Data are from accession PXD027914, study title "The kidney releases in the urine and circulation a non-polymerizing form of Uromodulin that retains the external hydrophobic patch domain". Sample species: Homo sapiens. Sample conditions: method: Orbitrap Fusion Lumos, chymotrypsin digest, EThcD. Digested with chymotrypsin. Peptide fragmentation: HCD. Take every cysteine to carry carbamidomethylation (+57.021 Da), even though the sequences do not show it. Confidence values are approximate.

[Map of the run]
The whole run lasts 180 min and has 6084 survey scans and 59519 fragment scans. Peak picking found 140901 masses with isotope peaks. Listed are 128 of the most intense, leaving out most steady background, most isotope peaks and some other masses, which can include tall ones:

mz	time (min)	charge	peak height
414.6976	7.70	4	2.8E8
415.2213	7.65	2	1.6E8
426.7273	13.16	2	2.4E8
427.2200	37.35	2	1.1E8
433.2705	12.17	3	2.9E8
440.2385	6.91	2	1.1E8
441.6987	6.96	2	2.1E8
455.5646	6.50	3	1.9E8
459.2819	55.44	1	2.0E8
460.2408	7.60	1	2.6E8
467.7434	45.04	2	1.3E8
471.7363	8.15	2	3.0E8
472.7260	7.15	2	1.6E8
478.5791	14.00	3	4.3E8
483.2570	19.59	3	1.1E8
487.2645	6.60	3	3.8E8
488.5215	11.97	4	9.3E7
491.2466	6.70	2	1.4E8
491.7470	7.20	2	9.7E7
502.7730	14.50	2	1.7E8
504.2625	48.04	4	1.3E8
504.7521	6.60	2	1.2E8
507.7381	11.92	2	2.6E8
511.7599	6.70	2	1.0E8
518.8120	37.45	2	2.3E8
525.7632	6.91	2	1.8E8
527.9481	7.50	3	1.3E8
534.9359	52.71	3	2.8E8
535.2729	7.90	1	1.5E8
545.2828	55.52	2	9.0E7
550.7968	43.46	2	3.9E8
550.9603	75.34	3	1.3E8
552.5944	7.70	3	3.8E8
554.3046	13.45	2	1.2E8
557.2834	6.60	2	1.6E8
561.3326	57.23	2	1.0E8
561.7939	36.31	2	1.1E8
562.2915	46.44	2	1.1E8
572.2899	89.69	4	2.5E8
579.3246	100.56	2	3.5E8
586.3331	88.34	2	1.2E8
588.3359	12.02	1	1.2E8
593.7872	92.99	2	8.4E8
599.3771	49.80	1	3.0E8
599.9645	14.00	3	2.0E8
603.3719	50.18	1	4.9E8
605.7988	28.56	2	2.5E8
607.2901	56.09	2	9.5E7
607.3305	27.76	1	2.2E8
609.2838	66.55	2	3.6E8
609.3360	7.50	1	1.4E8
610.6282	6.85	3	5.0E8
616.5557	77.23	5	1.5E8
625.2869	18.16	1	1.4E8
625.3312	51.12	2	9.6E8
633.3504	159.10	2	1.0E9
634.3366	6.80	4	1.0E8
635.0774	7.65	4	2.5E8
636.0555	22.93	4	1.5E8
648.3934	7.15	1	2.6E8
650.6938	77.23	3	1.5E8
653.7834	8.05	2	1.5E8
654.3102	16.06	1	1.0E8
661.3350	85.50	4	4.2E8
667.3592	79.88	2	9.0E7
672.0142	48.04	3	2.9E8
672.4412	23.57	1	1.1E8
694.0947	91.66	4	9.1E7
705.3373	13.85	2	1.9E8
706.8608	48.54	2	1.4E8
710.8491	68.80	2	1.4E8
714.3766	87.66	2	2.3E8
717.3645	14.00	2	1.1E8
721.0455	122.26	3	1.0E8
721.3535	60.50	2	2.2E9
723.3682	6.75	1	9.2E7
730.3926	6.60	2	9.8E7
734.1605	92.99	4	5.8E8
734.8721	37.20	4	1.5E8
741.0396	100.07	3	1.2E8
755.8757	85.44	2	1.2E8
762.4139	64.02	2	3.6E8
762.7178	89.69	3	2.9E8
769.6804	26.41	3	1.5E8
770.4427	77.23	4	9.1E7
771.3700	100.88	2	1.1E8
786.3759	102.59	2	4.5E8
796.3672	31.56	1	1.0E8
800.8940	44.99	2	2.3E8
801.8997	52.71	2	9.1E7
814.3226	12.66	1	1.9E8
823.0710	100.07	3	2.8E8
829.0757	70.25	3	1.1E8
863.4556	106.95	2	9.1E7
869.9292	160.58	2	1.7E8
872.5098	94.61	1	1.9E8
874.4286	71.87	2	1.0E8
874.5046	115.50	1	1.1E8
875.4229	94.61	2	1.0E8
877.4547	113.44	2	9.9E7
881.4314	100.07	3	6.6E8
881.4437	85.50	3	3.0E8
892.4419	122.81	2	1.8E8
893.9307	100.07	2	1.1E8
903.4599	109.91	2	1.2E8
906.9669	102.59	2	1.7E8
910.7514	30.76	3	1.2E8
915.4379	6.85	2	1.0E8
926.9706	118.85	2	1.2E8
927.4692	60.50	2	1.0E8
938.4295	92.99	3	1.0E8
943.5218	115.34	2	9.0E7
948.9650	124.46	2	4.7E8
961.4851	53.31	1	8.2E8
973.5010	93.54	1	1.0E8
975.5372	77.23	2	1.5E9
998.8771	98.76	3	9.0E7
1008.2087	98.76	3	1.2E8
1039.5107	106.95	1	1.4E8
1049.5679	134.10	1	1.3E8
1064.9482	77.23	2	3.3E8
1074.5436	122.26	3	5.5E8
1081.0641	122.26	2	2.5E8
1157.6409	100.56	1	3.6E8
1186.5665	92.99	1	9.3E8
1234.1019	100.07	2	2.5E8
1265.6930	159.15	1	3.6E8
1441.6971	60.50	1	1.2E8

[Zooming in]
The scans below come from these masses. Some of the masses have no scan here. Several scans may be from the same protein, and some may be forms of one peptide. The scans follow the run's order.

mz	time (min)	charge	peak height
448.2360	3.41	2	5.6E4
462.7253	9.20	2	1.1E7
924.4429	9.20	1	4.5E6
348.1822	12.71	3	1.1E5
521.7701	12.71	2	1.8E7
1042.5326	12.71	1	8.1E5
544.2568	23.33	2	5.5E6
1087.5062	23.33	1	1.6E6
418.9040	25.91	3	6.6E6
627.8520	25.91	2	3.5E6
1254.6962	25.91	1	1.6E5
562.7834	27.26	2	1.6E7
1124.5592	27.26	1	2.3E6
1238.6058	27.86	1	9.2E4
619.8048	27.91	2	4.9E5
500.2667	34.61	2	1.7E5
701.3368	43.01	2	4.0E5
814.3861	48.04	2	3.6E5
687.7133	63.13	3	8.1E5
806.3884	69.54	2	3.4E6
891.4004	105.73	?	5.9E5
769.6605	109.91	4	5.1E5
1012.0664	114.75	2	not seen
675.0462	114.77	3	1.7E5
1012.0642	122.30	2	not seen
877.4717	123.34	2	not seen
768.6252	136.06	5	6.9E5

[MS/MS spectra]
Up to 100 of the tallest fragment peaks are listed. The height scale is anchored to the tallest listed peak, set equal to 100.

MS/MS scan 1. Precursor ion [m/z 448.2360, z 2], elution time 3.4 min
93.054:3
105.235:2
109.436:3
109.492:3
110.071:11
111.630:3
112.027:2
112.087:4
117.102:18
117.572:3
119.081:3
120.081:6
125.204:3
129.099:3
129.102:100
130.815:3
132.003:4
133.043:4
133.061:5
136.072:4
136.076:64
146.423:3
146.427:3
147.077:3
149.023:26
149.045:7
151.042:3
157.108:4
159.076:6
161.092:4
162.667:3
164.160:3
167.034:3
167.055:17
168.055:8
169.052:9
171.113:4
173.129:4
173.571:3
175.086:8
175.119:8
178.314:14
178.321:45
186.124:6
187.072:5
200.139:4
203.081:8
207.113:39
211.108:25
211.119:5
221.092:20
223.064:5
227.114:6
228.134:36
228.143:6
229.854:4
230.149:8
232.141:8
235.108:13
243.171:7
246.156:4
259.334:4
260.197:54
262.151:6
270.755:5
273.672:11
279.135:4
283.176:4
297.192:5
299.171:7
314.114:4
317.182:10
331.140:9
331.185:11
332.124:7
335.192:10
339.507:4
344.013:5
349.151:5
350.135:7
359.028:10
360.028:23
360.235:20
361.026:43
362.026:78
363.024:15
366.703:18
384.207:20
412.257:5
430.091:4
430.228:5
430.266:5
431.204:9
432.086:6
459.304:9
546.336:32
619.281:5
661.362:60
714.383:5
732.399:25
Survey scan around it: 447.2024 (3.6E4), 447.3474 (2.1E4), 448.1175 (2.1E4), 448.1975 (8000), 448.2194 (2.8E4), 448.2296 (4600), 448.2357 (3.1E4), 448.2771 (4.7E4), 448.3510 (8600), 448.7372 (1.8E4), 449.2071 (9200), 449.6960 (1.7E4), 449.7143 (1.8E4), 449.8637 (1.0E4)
Best match: YADSVKGR
Probability: 0.99
Other contenders: none
Labelled peaks: 136.076 = imm(Y); 661.362 = y6; 207.113 = a2; 546.336 = y5; 732.399 = y7; 360.235 = y3; 366.703 = y7(2+); 235.108 = b2; 331.185 = y6(2+); 273.672 = y5(2+); 459.304 = y4; 175.119 = y1; 232.141 = y2; 332.124 = b3-H2O; 350.135 = b3; 714.383 = y7-H2O; 430.228 = internal DSVK; 112.087 = imm(R-NH3); 157.108 = y1-H2O

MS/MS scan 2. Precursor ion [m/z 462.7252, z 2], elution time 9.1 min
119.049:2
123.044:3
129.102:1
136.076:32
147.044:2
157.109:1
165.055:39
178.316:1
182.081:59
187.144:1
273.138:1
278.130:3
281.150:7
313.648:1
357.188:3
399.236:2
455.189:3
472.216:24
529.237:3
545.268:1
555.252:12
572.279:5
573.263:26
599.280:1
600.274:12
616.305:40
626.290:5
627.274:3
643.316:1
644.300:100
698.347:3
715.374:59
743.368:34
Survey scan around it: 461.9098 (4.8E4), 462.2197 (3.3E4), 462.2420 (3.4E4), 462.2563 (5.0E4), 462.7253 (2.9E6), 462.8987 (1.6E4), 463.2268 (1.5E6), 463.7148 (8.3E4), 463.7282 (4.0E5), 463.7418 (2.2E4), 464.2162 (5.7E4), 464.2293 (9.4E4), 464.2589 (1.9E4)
Best match: RAEDTAVY
Probability: 0.99
Other contenders: none
Labelled peaks: 644.300 = b6; 715.374 = a7; 182.081 = y1; 616.305 = a6; 743.368 = b7; 136.076 = imm(Y); 573.263 = b5; 472.216 = b4; 555.252 = b5-H2O; 281.150 = y2; 626.290 = b6-H2O; 278.130 = b5-H2O(2+); 357.188 = b3; 627.274 = b6-NH3; 455.189 = b4-NH3; 545.268 = a5; 313.648 = b6-H2O(2+)

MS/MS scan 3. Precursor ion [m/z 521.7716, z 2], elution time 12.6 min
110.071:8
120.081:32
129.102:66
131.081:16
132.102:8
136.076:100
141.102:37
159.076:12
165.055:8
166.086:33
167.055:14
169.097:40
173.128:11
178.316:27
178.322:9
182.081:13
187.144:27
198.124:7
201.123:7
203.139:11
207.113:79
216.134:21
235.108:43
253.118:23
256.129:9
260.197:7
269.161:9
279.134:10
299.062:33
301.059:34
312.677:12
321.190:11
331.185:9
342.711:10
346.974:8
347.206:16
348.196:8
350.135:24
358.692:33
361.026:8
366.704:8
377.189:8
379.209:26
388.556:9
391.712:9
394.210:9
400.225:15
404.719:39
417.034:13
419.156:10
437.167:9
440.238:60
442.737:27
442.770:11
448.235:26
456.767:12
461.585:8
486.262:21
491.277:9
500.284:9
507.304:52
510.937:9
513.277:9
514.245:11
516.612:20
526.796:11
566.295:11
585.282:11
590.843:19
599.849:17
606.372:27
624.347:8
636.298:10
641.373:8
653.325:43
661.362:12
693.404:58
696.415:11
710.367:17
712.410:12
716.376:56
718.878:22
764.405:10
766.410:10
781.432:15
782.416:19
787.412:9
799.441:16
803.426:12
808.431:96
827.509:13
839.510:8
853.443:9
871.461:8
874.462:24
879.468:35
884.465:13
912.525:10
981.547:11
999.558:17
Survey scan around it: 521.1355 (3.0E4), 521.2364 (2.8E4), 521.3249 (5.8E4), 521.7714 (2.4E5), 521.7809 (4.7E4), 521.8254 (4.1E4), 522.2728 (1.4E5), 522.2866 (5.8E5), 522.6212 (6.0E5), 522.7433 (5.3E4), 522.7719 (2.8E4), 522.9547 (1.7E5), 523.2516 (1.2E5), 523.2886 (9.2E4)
Compared with scan 1, this peptide measures about 147.07 Da heavier. Recurring here: that scan's b2 and b3. Moved by the same mass, divided by the ion's charge: that scan's y2 to 379.209 (y3 here), y3 to 507.304 (y4 here), y4 to 606.372 (y5 here), y5 to 693.404 (y6 here), y5(2+) to 347.206 (y6(2+) here).
Best match: YADSVKGRF
Probability: 0.99
Other contenders: none
Labelled peaks: 136.076 = imm(Y); 808.431 = y7; 207.113 = a2; 440.238 = y8(2+); 693.404 = y6; 507.304 = y4; 235.108 = b2; 404.719 = y7(2+); 879.468 = y8; 166.086 = y1; 120.081 = imm(F); 606.372 = y5; 379.209 = y3; 350.135 = b3; 347.206 = y6(2+); 419.156 = b4-H2O; 437.167 = b4

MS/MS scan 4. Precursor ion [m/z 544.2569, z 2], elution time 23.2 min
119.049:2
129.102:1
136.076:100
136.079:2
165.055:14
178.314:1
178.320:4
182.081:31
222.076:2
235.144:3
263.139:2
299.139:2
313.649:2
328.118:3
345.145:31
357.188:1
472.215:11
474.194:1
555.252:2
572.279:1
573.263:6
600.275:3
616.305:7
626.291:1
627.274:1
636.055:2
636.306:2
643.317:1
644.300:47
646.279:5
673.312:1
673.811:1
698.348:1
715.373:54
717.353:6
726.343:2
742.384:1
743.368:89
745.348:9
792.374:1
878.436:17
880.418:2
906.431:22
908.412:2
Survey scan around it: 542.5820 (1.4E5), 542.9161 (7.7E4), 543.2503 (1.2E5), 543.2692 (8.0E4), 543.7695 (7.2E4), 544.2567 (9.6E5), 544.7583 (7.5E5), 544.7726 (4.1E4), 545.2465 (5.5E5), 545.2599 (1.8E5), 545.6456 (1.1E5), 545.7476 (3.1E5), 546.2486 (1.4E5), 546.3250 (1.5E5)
Against scan 2, this peptide measures about 163.06 Da heavier. Shared peaks include scan 2's b3, b4, b5, b6, b7 and y1.
Best match: RAEDTAVYY
Probability: 0.95
Other contenders: none
Labelled peaks: 136.076 = imm(Y); 743.368 = b7; 715.373 = a7; 644.300 = b6; 182.081 = y1; 345.145 = y2; 906.431 = b8; 878.436 = a8; 472.215 = b4; 616.305 = a6; 573.263 = b5; 235.144 = internal VY-CO; 555.252 = b5-H2O; 313.649 = b6-H2O(2+); 726.343 = b7-NH3; 263.139 = internal VY; 357.188 = b3; 627.274 = b6-NH3; 626.291 = b6-H2O

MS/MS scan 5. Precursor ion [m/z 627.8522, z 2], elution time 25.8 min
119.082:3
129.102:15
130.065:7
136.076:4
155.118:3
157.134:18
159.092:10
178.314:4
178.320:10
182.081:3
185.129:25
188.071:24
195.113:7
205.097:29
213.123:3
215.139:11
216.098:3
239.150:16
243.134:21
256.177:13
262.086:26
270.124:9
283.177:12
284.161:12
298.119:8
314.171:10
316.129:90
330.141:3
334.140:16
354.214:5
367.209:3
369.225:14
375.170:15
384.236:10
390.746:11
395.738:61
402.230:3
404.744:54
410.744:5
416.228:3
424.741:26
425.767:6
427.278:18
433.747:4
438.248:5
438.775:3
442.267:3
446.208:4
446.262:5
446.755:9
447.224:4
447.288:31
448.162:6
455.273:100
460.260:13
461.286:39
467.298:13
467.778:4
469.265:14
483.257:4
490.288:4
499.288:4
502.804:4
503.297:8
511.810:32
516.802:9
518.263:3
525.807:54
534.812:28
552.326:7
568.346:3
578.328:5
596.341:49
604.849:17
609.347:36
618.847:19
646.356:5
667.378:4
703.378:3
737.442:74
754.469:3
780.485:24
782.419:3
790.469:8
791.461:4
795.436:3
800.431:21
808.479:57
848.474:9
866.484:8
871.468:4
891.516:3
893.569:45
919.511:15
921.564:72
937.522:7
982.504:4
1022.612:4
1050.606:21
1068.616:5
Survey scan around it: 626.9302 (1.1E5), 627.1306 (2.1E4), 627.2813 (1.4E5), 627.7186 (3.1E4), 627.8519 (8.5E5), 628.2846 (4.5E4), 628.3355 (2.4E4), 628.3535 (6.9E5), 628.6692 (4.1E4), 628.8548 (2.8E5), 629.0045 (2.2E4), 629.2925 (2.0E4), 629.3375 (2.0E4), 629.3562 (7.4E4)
Best match: VRQAPGKALEW
Probability: 0.99
Other contenders: none
Labelled peaks: 455.273 = b4; 316.129 = y2-H2O; 737.442 = b7; 921.564 = b9; 395.738 = b8-H2O(2+); 808.479 = b8; 404.744 = b8(2+); 525.807 = b10(2+); 596.341 = internal PGKALE; 893.569 = a9; 461.286 = b9(2+); 609.347 = b6; 205.097 = y1; 185.129 = internal AL; 780.485 = a8; 1050.606 = b10; 800.431 = y7; 243.134 = internal LE; 618.847 = prec-H2O(2+); 157.134 = internal AL-CO; 427.278 = a4; 334.140 = y2; 239.150 = b2-NH3; 369.225 = b7(2+); 467.298 = internal PGKAL; 256.177 = b2; 283.177 = internal PGK; 215.139 = internal LE-CO; 314.171 = internal ALE; 159.092 = imm(W); 384.236 = b3; 516.802 = b10-H2O(2+); 790.469 = b8-H2O; 552.326 = b5; 354.214 = internal APGK; 438.248 = b4-NH3; 646.356 = y5; 982.504 = y9-NH3; 447.224 = y3; 1022.612 = a10; 871.468 = y8; 782.419 = y7-H2O; 518.263 = y4; 442.267 = internal KALE; 703.378 = y6; 367.209 = b3-NH3

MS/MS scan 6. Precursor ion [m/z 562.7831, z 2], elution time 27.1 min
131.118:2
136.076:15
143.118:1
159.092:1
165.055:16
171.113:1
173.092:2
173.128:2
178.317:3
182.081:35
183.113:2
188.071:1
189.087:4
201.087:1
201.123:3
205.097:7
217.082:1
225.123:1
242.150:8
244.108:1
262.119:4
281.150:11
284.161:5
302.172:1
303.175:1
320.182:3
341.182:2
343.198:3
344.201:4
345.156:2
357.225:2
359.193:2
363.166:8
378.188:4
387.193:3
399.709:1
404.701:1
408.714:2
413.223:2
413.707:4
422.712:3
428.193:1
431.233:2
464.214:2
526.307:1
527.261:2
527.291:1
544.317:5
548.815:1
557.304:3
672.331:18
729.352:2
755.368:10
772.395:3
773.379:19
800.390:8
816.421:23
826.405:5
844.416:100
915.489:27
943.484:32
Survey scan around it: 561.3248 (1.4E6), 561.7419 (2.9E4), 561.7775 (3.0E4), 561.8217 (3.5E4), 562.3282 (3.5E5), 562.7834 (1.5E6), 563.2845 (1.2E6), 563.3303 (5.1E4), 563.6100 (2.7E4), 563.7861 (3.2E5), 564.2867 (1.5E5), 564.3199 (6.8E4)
Relative to scan 2, this peptide measures about 200.12 Da heavier. The peaks in common include that scan's y1 and y2. Moved by the same mass: scan 2's b3 to 557.304 (b5 here), b4 to 672.331 (b6 here), b5 to 773.379 (b7 here), b6 to 844.416 (b8 here), b7 to 943.484 (b9 here).
Best match: SLRAEDTAVY
Probability: 0.99
Other contenders: none
Labelled peaks: 844.416 = b8; 182.081 = y1; 943.484 = b9; 915.489 = a9; 816.421 = a8; 773.379 = b7; 672.331 = b6; 136.076 = imm(Y); 281.150 = y2; 755.368 = b7-H2O; 826.405 = b8-H2O; 378.188 = b7-H2O(2+); 189.087 = internal DT-CO; 413.707 = b8-H2O(2+); 557.304 = b5; 422.712 = b8(2+); 387.193 = b7(2+); 201.123 = b2; 357.225 = b3; 173.128 = a2; 173.092 = internal TA; 183.113 = b2-H2O; 143.118 = internal AV-CO; 201.087 = internal AE; 171.113 = internal AV; 217.082 = internal DT

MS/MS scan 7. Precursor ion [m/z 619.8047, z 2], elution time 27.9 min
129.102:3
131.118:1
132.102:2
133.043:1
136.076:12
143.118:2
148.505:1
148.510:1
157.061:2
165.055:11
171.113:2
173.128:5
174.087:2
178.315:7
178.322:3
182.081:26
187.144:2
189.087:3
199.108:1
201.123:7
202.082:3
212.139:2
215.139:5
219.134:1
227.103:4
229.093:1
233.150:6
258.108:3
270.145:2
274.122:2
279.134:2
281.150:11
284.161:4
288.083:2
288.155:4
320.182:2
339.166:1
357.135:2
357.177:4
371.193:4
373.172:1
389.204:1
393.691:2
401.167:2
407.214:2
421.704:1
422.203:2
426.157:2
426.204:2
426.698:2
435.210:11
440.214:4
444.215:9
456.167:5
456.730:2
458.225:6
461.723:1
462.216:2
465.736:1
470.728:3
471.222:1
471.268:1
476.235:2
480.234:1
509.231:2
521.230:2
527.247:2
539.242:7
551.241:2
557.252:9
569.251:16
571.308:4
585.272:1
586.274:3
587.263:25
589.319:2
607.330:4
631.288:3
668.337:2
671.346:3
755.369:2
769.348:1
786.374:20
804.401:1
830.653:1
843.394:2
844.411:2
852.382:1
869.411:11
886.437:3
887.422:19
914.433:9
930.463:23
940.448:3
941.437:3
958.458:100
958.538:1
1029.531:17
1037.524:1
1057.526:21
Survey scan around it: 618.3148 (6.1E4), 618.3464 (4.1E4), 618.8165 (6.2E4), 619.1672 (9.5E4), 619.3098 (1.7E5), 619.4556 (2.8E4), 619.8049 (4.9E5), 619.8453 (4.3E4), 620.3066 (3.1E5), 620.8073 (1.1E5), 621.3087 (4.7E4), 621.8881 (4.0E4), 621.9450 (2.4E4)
Compared with scan 6, the neutral mass is about 114.04 Da heavier. Shared peaks include that scan's y1 and y2. Shifted by that mass, divided by the ion's charge: scan 6's b3 to 471.268 (b4 here), b5 to 671.346 (b6 here), b6 to 786.374 (b7 here), b7 to 887.422 (b8 here), b7(2+) to 444.215 (b8(2+) here).
Best match: NSLRAEDTAVY
Probability: 0.99
Other contenders: none
Labelled peaks: 958.458 = b9; 182.081 = y1; 930.463 = a9; 1057.526 = b10; 786.374 = b7; 887.422 = b8; 1029.531 = a10; 136.076 = imm(Y); 435.210 = b8-H2O(2+); 281.150 = y2; 869.411 = b8-H2O; 444.215 = b8(2+); 201.123 = internal SL; 173.128 = internal SL-CO; 671.346 = b6; 940.448 = b9-H2O; 202.082 = b2; 941.437 = b9-NH3; 470.728 = b9-H2O(2+); 171.113 = internal AV; 143.118 = internal AV-CO; 393.691 = b7(2+); 174.087 = a2; 471.268 = b4; 471.222 = b9-NH3(2+); 769.348 = b7-NH3; 1037.524 = y9

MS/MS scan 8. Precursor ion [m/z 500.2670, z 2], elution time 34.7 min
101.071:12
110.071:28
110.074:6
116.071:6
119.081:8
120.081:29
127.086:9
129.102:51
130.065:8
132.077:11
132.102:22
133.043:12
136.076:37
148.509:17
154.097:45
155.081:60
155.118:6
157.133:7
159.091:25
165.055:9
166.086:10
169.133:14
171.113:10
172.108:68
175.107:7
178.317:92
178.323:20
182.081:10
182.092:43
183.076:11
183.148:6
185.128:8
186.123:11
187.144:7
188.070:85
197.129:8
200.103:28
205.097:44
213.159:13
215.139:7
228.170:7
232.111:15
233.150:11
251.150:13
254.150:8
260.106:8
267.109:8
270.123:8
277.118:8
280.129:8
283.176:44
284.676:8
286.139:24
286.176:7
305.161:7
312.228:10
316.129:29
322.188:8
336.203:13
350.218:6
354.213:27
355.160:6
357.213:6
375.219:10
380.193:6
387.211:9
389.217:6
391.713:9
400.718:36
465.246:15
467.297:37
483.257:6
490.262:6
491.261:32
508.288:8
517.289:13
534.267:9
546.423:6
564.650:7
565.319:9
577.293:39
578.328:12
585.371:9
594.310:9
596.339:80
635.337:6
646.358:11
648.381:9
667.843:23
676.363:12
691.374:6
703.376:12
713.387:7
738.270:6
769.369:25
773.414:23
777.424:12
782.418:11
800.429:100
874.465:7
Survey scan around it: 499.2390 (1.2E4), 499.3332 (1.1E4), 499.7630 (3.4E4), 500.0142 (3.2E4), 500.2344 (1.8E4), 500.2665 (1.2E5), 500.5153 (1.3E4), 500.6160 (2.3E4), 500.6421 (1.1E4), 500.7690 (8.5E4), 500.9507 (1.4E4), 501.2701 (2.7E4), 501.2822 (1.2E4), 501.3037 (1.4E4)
Relative to scan 5, the neutral mass is about 255.17 Da lighter. Shared peaks include that scan's y1, y5, y6 and y7. Moved by the same mass: scan 5's b4 to 200.103 (b2 here).
Best match: QAPGKALEW
Probability: 0.99
Other contenders: none
Labelled peaks: 800.429 = y7; 596.339 = internal PGKALE; 172.108 = a2; 205.097 = y1; 283.176 = internal PGK; 182.092 = b2-H2O; 467.297 = internal PGKAL; 400.718 = y7(2+); 491.261 = prec-H2O(2+); 316.129 = y2-H2O; 200.103 = b2; 354.213 = internal APGK; 159.091 = imm(W); 465.246 = b5-NH3; 703.376 = y6; 777.424 = b8-H2O; 101.071 = a1; 782.418 = y7-H2O; 183.076 = b2-NH3; 646.358 = y5; 648.381 = b7-H2O; 391.713 = y7-H2O(2+); 280.129 = b3-NH3; 389.217 = b8-H2O(2+)

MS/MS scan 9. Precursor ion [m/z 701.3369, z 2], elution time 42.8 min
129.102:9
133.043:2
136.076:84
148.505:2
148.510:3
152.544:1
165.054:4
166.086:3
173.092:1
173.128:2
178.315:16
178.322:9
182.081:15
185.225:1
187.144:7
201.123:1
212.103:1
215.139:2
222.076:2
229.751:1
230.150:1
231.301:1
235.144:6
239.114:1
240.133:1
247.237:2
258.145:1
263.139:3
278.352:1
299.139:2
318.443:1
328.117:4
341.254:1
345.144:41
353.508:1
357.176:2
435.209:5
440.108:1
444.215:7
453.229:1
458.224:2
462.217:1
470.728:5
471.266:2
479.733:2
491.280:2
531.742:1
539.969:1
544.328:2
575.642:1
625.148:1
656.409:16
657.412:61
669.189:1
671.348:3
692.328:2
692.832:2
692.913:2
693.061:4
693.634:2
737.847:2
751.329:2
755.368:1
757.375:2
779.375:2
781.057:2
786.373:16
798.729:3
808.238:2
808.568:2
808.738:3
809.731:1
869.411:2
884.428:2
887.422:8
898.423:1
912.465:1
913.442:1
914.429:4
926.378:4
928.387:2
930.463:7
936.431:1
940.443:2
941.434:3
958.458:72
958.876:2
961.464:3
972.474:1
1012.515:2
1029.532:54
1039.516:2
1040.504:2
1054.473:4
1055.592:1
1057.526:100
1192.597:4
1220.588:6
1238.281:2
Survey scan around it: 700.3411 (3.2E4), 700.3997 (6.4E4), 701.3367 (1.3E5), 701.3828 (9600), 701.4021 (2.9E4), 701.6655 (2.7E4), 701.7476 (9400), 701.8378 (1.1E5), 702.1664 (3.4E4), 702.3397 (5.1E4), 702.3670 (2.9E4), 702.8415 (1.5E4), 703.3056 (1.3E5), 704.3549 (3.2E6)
Against scan 7, the neutral mass is about 163.06 Da heavier. The peaks in common include scan 7's b4, b6, b7, b8, b9, b10 and y1. Shifted by that mass: that scan's y2 to 444.215 (y3 here).
Best match: NSLRAEDTAVYY
Probability: 0.99
Other contenders: none
Labelled peaks: 1057.526 = b10; 136.076 = imm(Y); 958.458 = b9; 1029.532 = a10; 345.144 = y2; 786.373 = b7; 182.081 = y1; 887.422 = b8; 930.463 = a9; 444.215 = y3; 1220.588 = b11; 235.144 = internal VY-CO; 435.209 = b8-H2O(2+); 470.728 = b9-H2O(2+); 1192.597 = a11; 941.434 = b9-NH3; 263.139 = internal VY; 671.348 = b6; 1040.504 = b10-NH3; 869.411 = b8-H2O; 692.832 = prec-H2O(2+) M+1; 479.733 = b9(2+); 692.328 = prec-H2O(2+); 940.443 = b9-H2O; 173.128 = internal SL-CO; 1039.516 = b10-H2O; 471.266 = b4; 201.123 = internal SL; 173.092 = internal TA

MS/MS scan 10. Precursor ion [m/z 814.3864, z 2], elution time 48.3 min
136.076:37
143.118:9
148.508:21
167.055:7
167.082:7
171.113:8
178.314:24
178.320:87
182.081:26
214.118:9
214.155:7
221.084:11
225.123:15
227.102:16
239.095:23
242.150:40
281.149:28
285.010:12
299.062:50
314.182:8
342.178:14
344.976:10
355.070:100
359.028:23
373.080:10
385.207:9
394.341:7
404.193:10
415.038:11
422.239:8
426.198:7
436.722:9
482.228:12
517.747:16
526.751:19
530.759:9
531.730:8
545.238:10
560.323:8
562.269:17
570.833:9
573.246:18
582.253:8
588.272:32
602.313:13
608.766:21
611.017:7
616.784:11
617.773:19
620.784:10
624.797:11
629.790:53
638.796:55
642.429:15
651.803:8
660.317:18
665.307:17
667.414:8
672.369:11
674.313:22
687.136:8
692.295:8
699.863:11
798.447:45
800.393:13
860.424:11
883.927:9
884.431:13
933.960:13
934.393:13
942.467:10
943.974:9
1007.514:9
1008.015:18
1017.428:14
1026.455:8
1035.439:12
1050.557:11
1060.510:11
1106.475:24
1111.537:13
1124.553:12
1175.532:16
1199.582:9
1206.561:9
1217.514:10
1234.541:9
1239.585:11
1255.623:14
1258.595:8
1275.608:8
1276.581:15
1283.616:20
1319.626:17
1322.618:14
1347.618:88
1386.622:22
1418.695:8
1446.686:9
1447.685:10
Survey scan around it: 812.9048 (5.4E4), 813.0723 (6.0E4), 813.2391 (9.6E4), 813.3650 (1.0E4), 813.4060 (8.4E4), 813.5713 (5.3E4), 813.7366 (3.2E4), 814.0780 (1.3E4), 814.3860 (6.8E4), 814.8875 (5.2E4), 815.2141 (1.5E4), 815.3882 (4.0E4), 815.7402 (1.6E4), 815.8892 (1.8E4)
Compared with scan 7, this peptide measures about 389.16 Da heavier. Recurring here: that scan's y1 and y2. Moved by the same mass, divided by the ion's charge: scan 7's b4 to 860.424 (b7 here), b6 to 1060.510 (b9 here), b7 to 1175.532 (b10 here), b7(2+) to 588.272 (b10(2+) here), b8 to 1276.581 (b11 here).
Best match: LQM[+15.9949]N[+0.9840]SLRAEDTAVY
Probability: 0.99
Other contenders: none
Labelled peaks: 1347.618 = b12; 638.796 = b11(2+); 629.790 = b11-H2O(2+); 242.150 = b2; 136.076 = imm(Y); 588.272 = b10(2+); 281.149 = y2; 182.081 = y1; 674.313 = b12(2+); 1386.622 = y12; 1283.616 = b12-CH4SO; 665.307 = b12-H2O(2+); 1319.626 = a12; 1175.532 = b10; 1276.581 = b11; 225.123 = b2-NH3; 1322.618 = y12-CH4SO; 1111.537 = b10-CH4SO; 1124.553 = y10; 1239.585 = y11; 1060.510 = b9; 860.424 = b7; 1447.685 = b13 M+1; 1446.686 = b13; 530.759 = b9(2+); 1418.695 = a13; 214.155 = a2

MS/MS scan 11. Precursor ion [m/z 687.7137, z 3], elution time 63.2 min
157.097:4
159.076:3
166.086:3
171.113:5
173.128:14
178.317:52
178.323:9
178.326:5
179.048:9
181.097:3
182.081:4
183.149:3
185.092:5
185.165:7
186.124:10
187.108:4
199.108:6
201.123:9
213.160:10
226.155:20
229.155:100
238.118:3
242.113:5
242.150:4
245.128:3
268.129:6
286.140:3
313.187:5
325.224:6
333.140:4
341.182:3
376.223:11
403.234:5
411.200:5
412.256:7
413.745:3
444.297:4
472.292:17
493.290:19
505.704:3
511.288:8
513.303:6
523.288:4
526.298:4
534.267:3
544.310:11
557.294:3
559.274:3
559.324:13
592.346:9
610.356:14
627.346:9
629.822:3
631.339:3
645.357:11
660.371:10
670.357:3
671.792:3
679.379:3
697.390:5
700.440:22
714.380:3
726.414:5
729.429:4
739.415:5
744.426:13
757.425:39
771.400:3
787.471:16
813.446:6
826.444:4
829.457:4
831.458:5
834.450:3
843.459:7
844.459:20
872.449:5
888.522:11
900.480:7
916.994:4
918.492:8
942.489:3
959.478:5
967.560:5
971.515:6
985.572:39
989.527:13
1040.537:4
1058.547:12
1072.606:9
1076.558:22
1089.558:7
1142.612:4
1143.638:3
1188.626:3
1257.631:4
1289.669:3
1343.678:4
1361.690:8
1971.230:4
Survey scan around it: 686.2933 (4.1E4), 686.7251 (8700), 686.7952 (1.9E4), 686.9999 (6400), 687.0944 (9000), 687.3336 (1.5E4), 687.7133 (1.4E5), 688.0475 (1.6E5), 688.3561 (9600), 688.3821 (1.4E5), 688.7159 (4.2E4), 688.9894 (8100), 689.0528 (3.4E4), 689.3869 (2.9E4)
Best match: GKGTTVTVSSASPTSPKVFPL
Probability: 0.99
Other contenders: none
Labelled peaks: 229.155 = y2; 985.572 = y9; 1076.558 = b12; 700.440 = y6; 226.155 = internal PK; 493.290 = y9(2+); 472.292 = internal PKVF; 787.471 = y7; 610.356 = internal PTSPKV; 173.128 = internal TV-CO; 744.426 = b8; 989.527 = b11; 1058.547 = b12-H2O; 544.310 = b6; 645.357 = b7; 888.522 = y8; 376.223 = y3; 186.124 = b2; 627.346 = b7-H2O; 1072.606 = y10; 201.123 = internal TV; 918.492 = b10; 1361.690 = b15; 511.288 = internal PTSPK; 900.480 = b10-H2O; 843.459 = b18(2+); 412.256 = internal SPKV; 199.108 = internal PT; 813.446 = b9-H2O; 971.515 = b11-H2O; 268.129 = internal SPT-H2O; 325.224 = internal PKV; 831.458 = b9; 967.560 = y9-H2O; 726.414 = b8-H2O; 313.187 = internal SPK; 171.113 = internal PT-CO; 185.092 = internal SP; 157.097 = internal SP-CO; 333.140 = internal SSAS; 916.994 = b19(2+); 187.108 = internal VS; 526.298 = b6-H2O; 1343.678 = b15-H2O; 1257.631 = b14-NH3; 1143.638 = y11; 181.097 = internal PT-H2O; 159.076 = internal GT; 834.450 = b18-H2O(2+); 245.128 = internal FP; 286.140 = internal SPT

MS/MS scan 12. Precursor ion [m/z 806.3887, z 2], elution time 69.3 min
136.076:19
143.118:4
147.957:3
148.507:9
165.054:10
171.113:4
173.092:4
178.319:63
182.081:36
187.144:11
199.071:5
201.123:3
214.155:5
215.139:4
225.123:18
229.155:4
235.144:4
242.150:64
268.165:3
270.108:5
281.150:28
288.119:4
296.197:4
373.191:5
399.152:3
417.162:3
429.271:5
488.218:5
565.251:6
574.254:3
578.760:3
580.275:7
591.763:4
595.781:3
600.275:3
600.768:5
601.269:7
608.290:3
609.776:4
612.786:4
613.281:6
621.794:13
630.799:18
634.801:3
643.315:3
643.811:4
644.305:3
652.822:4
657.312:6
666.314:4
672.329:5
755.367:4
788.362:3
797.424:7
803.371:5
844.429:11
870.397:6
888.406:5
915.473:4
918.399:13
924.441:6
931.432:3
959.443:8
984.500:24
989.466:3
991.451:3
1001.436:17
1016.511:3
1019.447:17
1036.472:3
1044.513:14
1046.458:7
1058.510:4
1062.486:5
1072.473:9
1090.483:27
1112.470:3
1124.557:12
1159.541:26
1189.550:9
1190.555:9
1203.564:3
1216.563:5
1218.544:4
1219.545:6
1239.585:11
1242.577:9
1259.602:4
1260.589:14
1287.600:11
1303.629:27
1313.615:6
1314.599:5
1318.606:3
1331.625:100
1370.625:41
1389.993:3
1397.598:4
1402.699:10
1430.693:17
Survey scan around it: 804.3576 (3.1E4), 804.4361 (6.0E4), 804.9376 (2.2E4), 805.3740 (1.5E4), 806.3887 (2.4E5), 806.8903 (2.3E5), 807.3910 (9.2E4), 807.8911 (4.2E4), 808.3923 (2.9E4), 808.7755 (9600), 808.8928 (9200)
Relative to scan 10, the neutral mass is about 16.00 Da lighter. Shared peaks include that scan's b2, y1, y2, y10 and y11. Moved by the same mass, divided by the ion's charge: that scan's b7 to 844.429, b9 to 1044.513, b10 to 1159.541, b10(2+) to 580.275, b11 to 1260.589.
Best match: LQMN[+0.9840]SLRAEDTAVY
Probability: 0.99
Other contenders: none
Labelled peaks: 1331.625 = b12; 242.150 = b2; 1370.625 = y12; 182.081 = y1; 281.150 = y2; 1303.629 = a12; 1159.541 = b10; 136.076 = imm(Y); 630.799 = b11(2+); 225.123 = b2-NH3; 1430.693 = b13; 1260.589 = b11; 1044.513 = b9; 621.794 = b11-H2O(2+); 1124.557 = y10; 844.429 = b7; 1239.585 = y11; 1402.699 = a13; 1242.577 = b11-H2O; 580.275 = b10(2+); 657.312 = b12-H2O(2+); 924.441 = y8; 1313.615 = b12-H2O; 373.191 = b3; 488.218 = b4; 214.155 = a2; 270.108 = internal DTA-H2O; 1314.599 = b12-NH3; 666.314 = b12(2+); 171.113 = internal AV; 173.092 = internal TA; 915.473 = b8; 143.118 = internal AV-CO; 288.119 = internal DTA; 417.162 = internal AEDT; 201.123 = internal SL

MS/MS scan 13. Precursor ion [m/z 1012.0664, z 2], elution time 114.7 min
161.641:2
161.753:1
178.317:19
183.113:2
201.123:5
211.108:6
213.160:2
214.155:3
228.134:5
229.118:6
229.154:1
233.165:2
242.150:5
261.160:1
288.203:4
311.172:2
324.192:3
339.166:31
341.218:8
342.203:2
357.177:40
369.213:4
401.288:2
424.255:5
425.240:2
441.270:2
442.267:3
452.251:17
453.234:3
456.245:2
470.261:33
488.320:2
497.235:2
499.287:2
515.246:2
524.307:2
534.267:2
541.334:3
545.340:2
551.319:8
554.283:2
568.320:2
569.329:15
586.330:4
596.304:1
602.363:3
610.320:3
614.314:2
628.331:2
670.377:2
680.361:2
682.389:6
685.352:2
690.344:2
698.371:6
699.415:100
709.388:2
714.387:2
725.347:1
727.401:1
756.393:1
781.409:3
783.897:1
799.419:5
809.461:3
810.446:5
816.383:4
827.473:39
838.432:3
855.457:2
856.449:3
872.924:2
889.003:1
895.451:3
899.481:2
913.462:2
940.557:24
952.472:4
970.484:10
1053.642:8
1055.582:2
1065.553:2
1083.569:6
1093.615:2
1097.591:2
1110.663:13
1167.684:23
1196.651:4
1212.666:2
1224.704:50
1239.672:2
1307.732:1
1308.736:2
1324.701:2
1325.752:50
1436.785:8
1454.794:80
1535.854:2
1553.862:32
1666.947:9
Best match: EVQLVETGGGLIQPGGSLRL
Probability: 0.99
Other contenders: none
Labelled peaks: 699.415 = y7; 1454.794 = y15; 1325.752 = y14; 1224.704 = y13; 357.177 = b3; 827.473 = y8; 470.261 = b4; 1553.862 = y16; 339.166 = b3-H2O; 940.557 = y9; 1167.684 = y12; 452.251 = b4-H2O; 569.329 = b5; 1110.663 = y11; 970.484 = b10; 1666.947 = y17; 1053.642 = y10; 341.218 = internal VQL; 551.319 = b5-H2O; 1436.785 = y15-H2O; 682.389 = y7-NH3; 229.118 = b2; 211.108 = b2-H2O; 698.371 = b6; 1083.569 = b11; 810.446 = y8-NH3; 242.150 = internal QL; 228.134 = internal VQ; 201.123 = a2; 799.419 = b7; 1196.651 = b12; 288.203 = y2; 952.472 = b10-H2O; 838.432 = b8-H2O; 541.334 = a5; 453.234 = b4-NH3; 602.363 = y6; 214.155 = internal QL-CO; 809.461 = y8-H2O; 856.449 = b8; 324.192 = internal LVE-H2O; 781.409 = b7-H2O; 442.267 = a4; 895.451 = b9-H2O; 568.320 = internal PGGSLR; 545.340 = y5; 213.160 = internal LV; 1324.701 = b13; 1535.854 = y16-H2O; 488.320 = y4; 680.361 = b6-H2O; 1308.736 = y14-NH3; 670.377 = a6; 342.203 = internal LVE; 401.288 = y3; 913.462 = b9; 1065.553 = b11-H2O; 1307.732 = y14-H2O; 889.003 = y18-H2O(2+)

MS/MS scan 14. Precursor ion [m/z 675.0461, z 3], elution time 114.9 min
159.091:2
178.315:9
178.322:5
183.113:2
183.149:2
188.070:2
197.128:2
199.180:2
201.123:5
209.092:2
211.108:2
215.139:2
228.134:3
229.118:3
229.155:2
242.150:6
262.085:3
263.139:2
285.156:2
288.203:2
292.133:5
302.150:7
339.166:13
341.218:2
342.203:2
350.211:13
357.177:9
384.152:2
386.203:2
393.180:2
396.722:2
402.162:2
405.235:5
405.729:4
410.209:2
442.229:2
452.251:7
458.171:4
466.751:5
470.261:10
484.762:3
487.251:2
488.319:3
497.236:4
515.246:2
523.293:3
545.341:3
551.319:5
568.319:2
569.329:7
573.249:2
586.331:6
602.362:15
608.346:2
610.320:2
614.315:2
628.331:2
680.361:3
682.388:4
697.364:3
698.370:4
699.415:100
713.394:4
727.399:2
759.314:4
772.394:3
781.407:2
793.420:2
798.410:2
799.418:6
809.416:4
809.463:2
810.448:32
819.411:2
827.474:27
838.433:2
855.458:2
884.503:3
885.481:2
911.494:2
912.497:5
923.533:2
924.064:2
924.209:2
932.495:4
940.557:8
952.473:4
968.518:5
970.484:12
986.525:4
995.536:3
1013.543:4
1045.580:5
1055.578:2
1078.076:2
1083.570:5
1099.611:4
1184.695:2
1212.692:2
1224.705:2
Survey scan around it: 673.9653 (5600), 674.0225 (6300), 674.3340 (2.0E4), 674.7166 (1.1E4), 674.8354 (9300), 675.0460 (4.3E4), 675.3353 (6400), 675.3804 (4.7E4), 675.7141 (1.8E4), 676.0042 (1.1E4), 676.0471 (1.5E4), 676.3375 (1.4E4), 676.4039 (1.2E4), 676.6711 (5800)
The same neutral mass as scan 13, in a different charge state and at about the same time. The peaks in common include that scan's y2, y4, y5, y6, y7, y8, y9 and y13.
Best match: EVQLVETGGGLIQPGGSLRL
Probability: 0.99
Other contenders: none
Labelled peaks: 699.415 = y7; 810.448 = y8-NH3; 827.474 = y8; 602.362 = y6; 350.211 = y7(2+); 339.166 = b3-H2O; 970.484 = b10; 470.261 = b4; 357.177 = b3; 940.557 = y9; 452.251 = b4-H2O; 569.329 = b5; 799.418 = b7; 242.150 = internal QL; 1083.570 = b11; 405.235 = y8-H2O(2+); 201.123 = a2; 551.319 = b5-H2O; 682.388 = y7-NH3; 698.370 = b6; 952.473 = b10-H2O; 405.729 = y8-NH3(2+); 545.341 = y5; 229.118 = b2; 488.319 = y4; 228.134 = internal VQ; 680.361 = b6-H2O; 781.407 = b7-H2O; 809.463 = y8-H2O; 211.108 = b2-H2O; 341.218 = internal VQL; 1224.705 = y13; 923.533 = y9-NH3; 838.433 = b8-H2O; 285.156 = internal GGGL; 1055.578 = a11; 342.203 = internal LVE; 568.319 = internal PGGSLR; 288.203 = y2

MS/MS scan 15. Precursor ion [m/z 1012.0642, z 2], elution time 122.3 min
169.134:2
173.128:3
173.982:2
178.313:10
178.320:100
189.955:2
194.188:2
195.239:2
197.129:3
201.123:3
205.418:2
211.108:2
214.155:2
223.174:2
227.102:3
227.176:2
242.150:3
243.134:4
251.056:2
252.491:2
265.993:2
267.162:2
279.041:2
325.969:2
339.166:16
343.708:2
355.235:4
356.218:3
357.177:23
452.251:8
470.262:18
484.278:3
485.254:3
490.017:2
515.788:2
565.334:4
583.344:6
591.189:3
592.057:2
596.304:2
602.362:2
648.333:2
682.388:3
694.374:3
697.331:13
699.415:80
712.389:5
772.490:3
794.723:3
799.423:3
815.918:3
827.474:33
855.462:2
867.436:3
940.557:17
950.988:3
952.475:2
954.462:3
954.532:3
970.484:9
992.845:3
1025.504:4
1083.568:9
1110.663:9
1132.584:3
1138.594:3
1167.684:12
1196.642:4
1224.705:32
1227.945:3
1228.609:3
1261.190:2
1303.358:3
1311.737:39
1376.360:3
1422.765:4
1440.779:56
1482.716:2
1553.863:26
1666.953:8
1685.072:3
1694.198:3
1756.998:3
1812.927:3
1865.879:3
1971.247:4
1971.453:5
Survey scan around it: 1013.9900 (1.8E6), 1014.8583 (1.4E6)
The same neutral mass as scan 14, in a different charge state, but 7 min later. Recurring here: that scan's b7, b10, b11, y6, y7, y8, y9 and y13.
Best match: EVQLVETGGGLIQPGGSLRL
Probability: 0.99
Other contenders: none
Labelled peaks: 699.415 = y7; 827.474 = y8; 1224.705 = y13; 1553.863 = y16; 357.177 = b3; 470.262 = b4; 940.557 = y9; 339.166 = b3-H2O; 1167.684 = y12; 1110.663 = y11; 1083.568 = b11; 970.484 = b10; 452.251 = b4-H2O; 1666.953 = y17; 355.235 = internal LIQ; 1196.642 = b12; 682.388 = y7-NH3; 799.423 = b7; 201.123 = a2; 242.150 = internal QL; 952.475 = b10-H2O; 211.108 = b2-H2O; 602.362 = y6; 227.176 = internal LI; 214.155 = internal QL-CO

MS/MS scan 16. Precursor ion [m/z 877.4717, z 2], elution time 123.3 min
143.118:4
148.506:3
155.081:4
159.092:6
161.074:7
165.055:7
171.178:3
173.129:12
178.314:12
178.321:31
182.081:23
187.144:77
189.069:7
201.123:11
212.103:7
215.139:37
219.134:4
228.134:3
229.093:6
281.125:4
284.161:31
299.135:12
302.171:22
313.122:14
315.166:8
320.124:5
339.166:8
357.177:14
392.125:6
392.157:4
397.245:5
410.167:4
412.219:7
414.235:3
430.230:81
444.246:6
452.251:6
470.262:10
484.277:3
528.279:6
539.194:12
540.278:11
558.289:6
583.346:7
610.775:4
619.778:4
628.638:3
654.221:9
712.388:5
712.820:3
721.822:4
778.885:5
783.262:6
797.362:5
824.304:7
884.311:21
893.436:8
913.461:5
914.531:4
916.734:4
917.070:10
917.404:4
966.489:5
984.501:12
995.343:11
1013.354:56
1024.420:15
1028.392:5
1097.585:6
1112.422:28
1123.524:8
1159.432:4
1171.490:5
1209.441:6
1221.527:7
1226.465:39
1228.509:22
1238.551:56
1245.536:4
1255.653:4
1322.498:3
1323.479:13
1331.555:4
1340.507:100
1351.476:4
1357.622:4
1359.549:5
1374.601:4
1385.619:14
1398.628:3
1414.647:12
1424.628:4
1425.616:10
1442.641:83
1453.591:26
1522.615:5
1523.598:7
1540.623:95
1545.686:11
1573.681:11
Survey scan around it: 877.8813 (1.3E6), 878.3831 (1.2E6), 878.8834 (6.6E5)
Against scan 15, this peptide measures about 269.18 Da lighter. The peaks in common include that scan's b3 and b4. Shifted by that mass: scan 15's y7 to 430.230 (y5 here), y8 to 558.289 (y6 here).
Best match: EVQLVETGGGLIQPGGSL
Probability: 0.90
Other contenders: none
Labelled peaks: 430.230 = y5; 357.177 = b3; 540.278 = y6-H2O; 201.123 = a2; 470.262 = b4; 339.166 = b3-H2O; 315.166 = y4-H2O; 412.219 = y5-H2O; 558.289 = y6; 452.251 = b4-H2O; 913.461 = b9; 219.134 = y2

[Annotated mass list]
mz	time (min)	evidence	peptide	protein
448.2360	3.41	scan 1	YADSVKGR	Immunoglobulin alpha-2 heavy chain (P0DOX2) (or a close relative)
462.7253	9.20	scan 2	RAEDTAVY	Immunoglobulin alpha-2 heavy chain (P0DOX2) (or a close relative)
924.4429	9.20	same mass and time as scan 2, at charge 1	RAEDTAVY	Immunoglobulin alpha-2 heavy chain (P0DOX2) (or a close relative)
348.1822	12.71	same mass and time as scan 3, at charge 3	YADSVKGRF	Immunoglobulin alpha-2 heavy chain (P0DOX2) (or a close relative)
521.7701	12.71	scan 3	YADSVKGRF	Immunoglobulin alpha-2 heavy chain (P0DOX2) (or a close relative)
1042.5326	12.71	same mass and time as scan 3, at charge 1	YADSVKGRF	Immunoglobulin alpha-2 heavy chain (P0DOX2) (or a close relative)
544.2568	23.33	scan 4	RAEDTAVYY	Immunoglobulin alpha-2 heavy chain (P0DOX2) (or a close relative)
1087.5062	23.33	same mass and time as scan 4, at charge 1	RAEDTAVYY	Immunoglobulin alpha-2 heavy chain (P0DOX2) (or a close relative)
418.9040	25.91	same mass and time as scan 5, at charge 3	VRQAPGKALEW	Immunoglobulin alpha-2 heavy chain (P0DOX2)
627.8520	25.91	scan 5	VRQAPGKALEW	Immunoglobulin alpha-2 heavy chain (P0DOX2)
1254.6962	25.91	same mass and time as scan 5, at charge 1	VRQAPGKALEW	Immunoglobulin alpha-2 heavy chain (P0DOX2)
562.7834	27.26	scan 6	SLRAEDTAVY	Immunoglobulin alpha-2 heavy chain (P0DOX2) (or a close relative)
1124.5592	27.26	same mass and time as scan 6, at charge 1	SLRAEDTAVY	Immunoglobulin alpha-2 heavy chain (P0DOX2) (or a close relative)
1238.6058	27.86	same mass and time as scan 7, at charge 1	NSLRAEDTAVY	Immunoglobulin alpha-2 heavy chain (P0DOX2) (or a close relative)
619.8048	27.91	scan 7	NSLRAEDTAVY	Immunoglobulin alpha-2 heavy chain (P0DOX2) (or a close relative)
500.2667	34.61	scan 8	QAPGKALEW	Immunoglobulin alpha-2 heavy chain (P0DOX2)
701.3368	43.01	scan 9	NSLRAEDTAVYY	Immunoglobulin alpha-2 heavy chain (P0DOX2) (or a close relative)
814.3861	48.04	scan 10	LQM[+15.9949]N[+0.9840]SLRAEDTAVY	Immunoglobulin alpha-2 heavy chain (P0DOX2) (or a close relative)
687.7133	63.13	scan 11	GKGTTVTVSSASPTSPKVFPL	Immunoglobulin alpha-2 heavy chain (P0DOX2)
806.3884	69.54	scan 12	LQMN[+0.9840]SLRAEDTAVY	Immunoglobulin alpha-2 heavy chain (P0DOX2) (or a close relative)
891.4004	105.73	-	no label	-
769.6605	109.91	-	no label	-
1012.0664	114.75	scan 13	EVQLVETGGGLIQPGGSLRL	Immunoglobulin alpha-2 heavy chain (P0DOX2) (or a close relative)
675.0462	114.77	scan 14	EVQLVETGGGLIQPGGSLRL	Immunoglobulin alpha-2 heavy chain (P0DOX2) (or a close relative)
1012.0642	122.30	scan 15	EVQLVETGGGLIQPGGSLRL	Immunoglobulin alpha-2 heavy chain (P0DOX2) (or a close relative)
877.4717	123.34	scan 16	EVQLVETGGGLIQPGGSL	Immunoglobulin alpha-2 heavy chain (P0DOX2) (or a close relative)
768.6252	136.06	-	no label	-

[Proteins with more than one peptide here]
- Scans 1, 2, 3, 4, 5, 6, 7, 8, 9, 10, 11, 12, 13, 14, 15 and 16: 13 peptides of Immunoglobulin alpha-2 heavy chain (P0DOX2). These scans cover residues 1-20, 37-47, 59-67, 80-94 and 106-126 of its 455 residues. 10 of the peptides could also come from a close relative.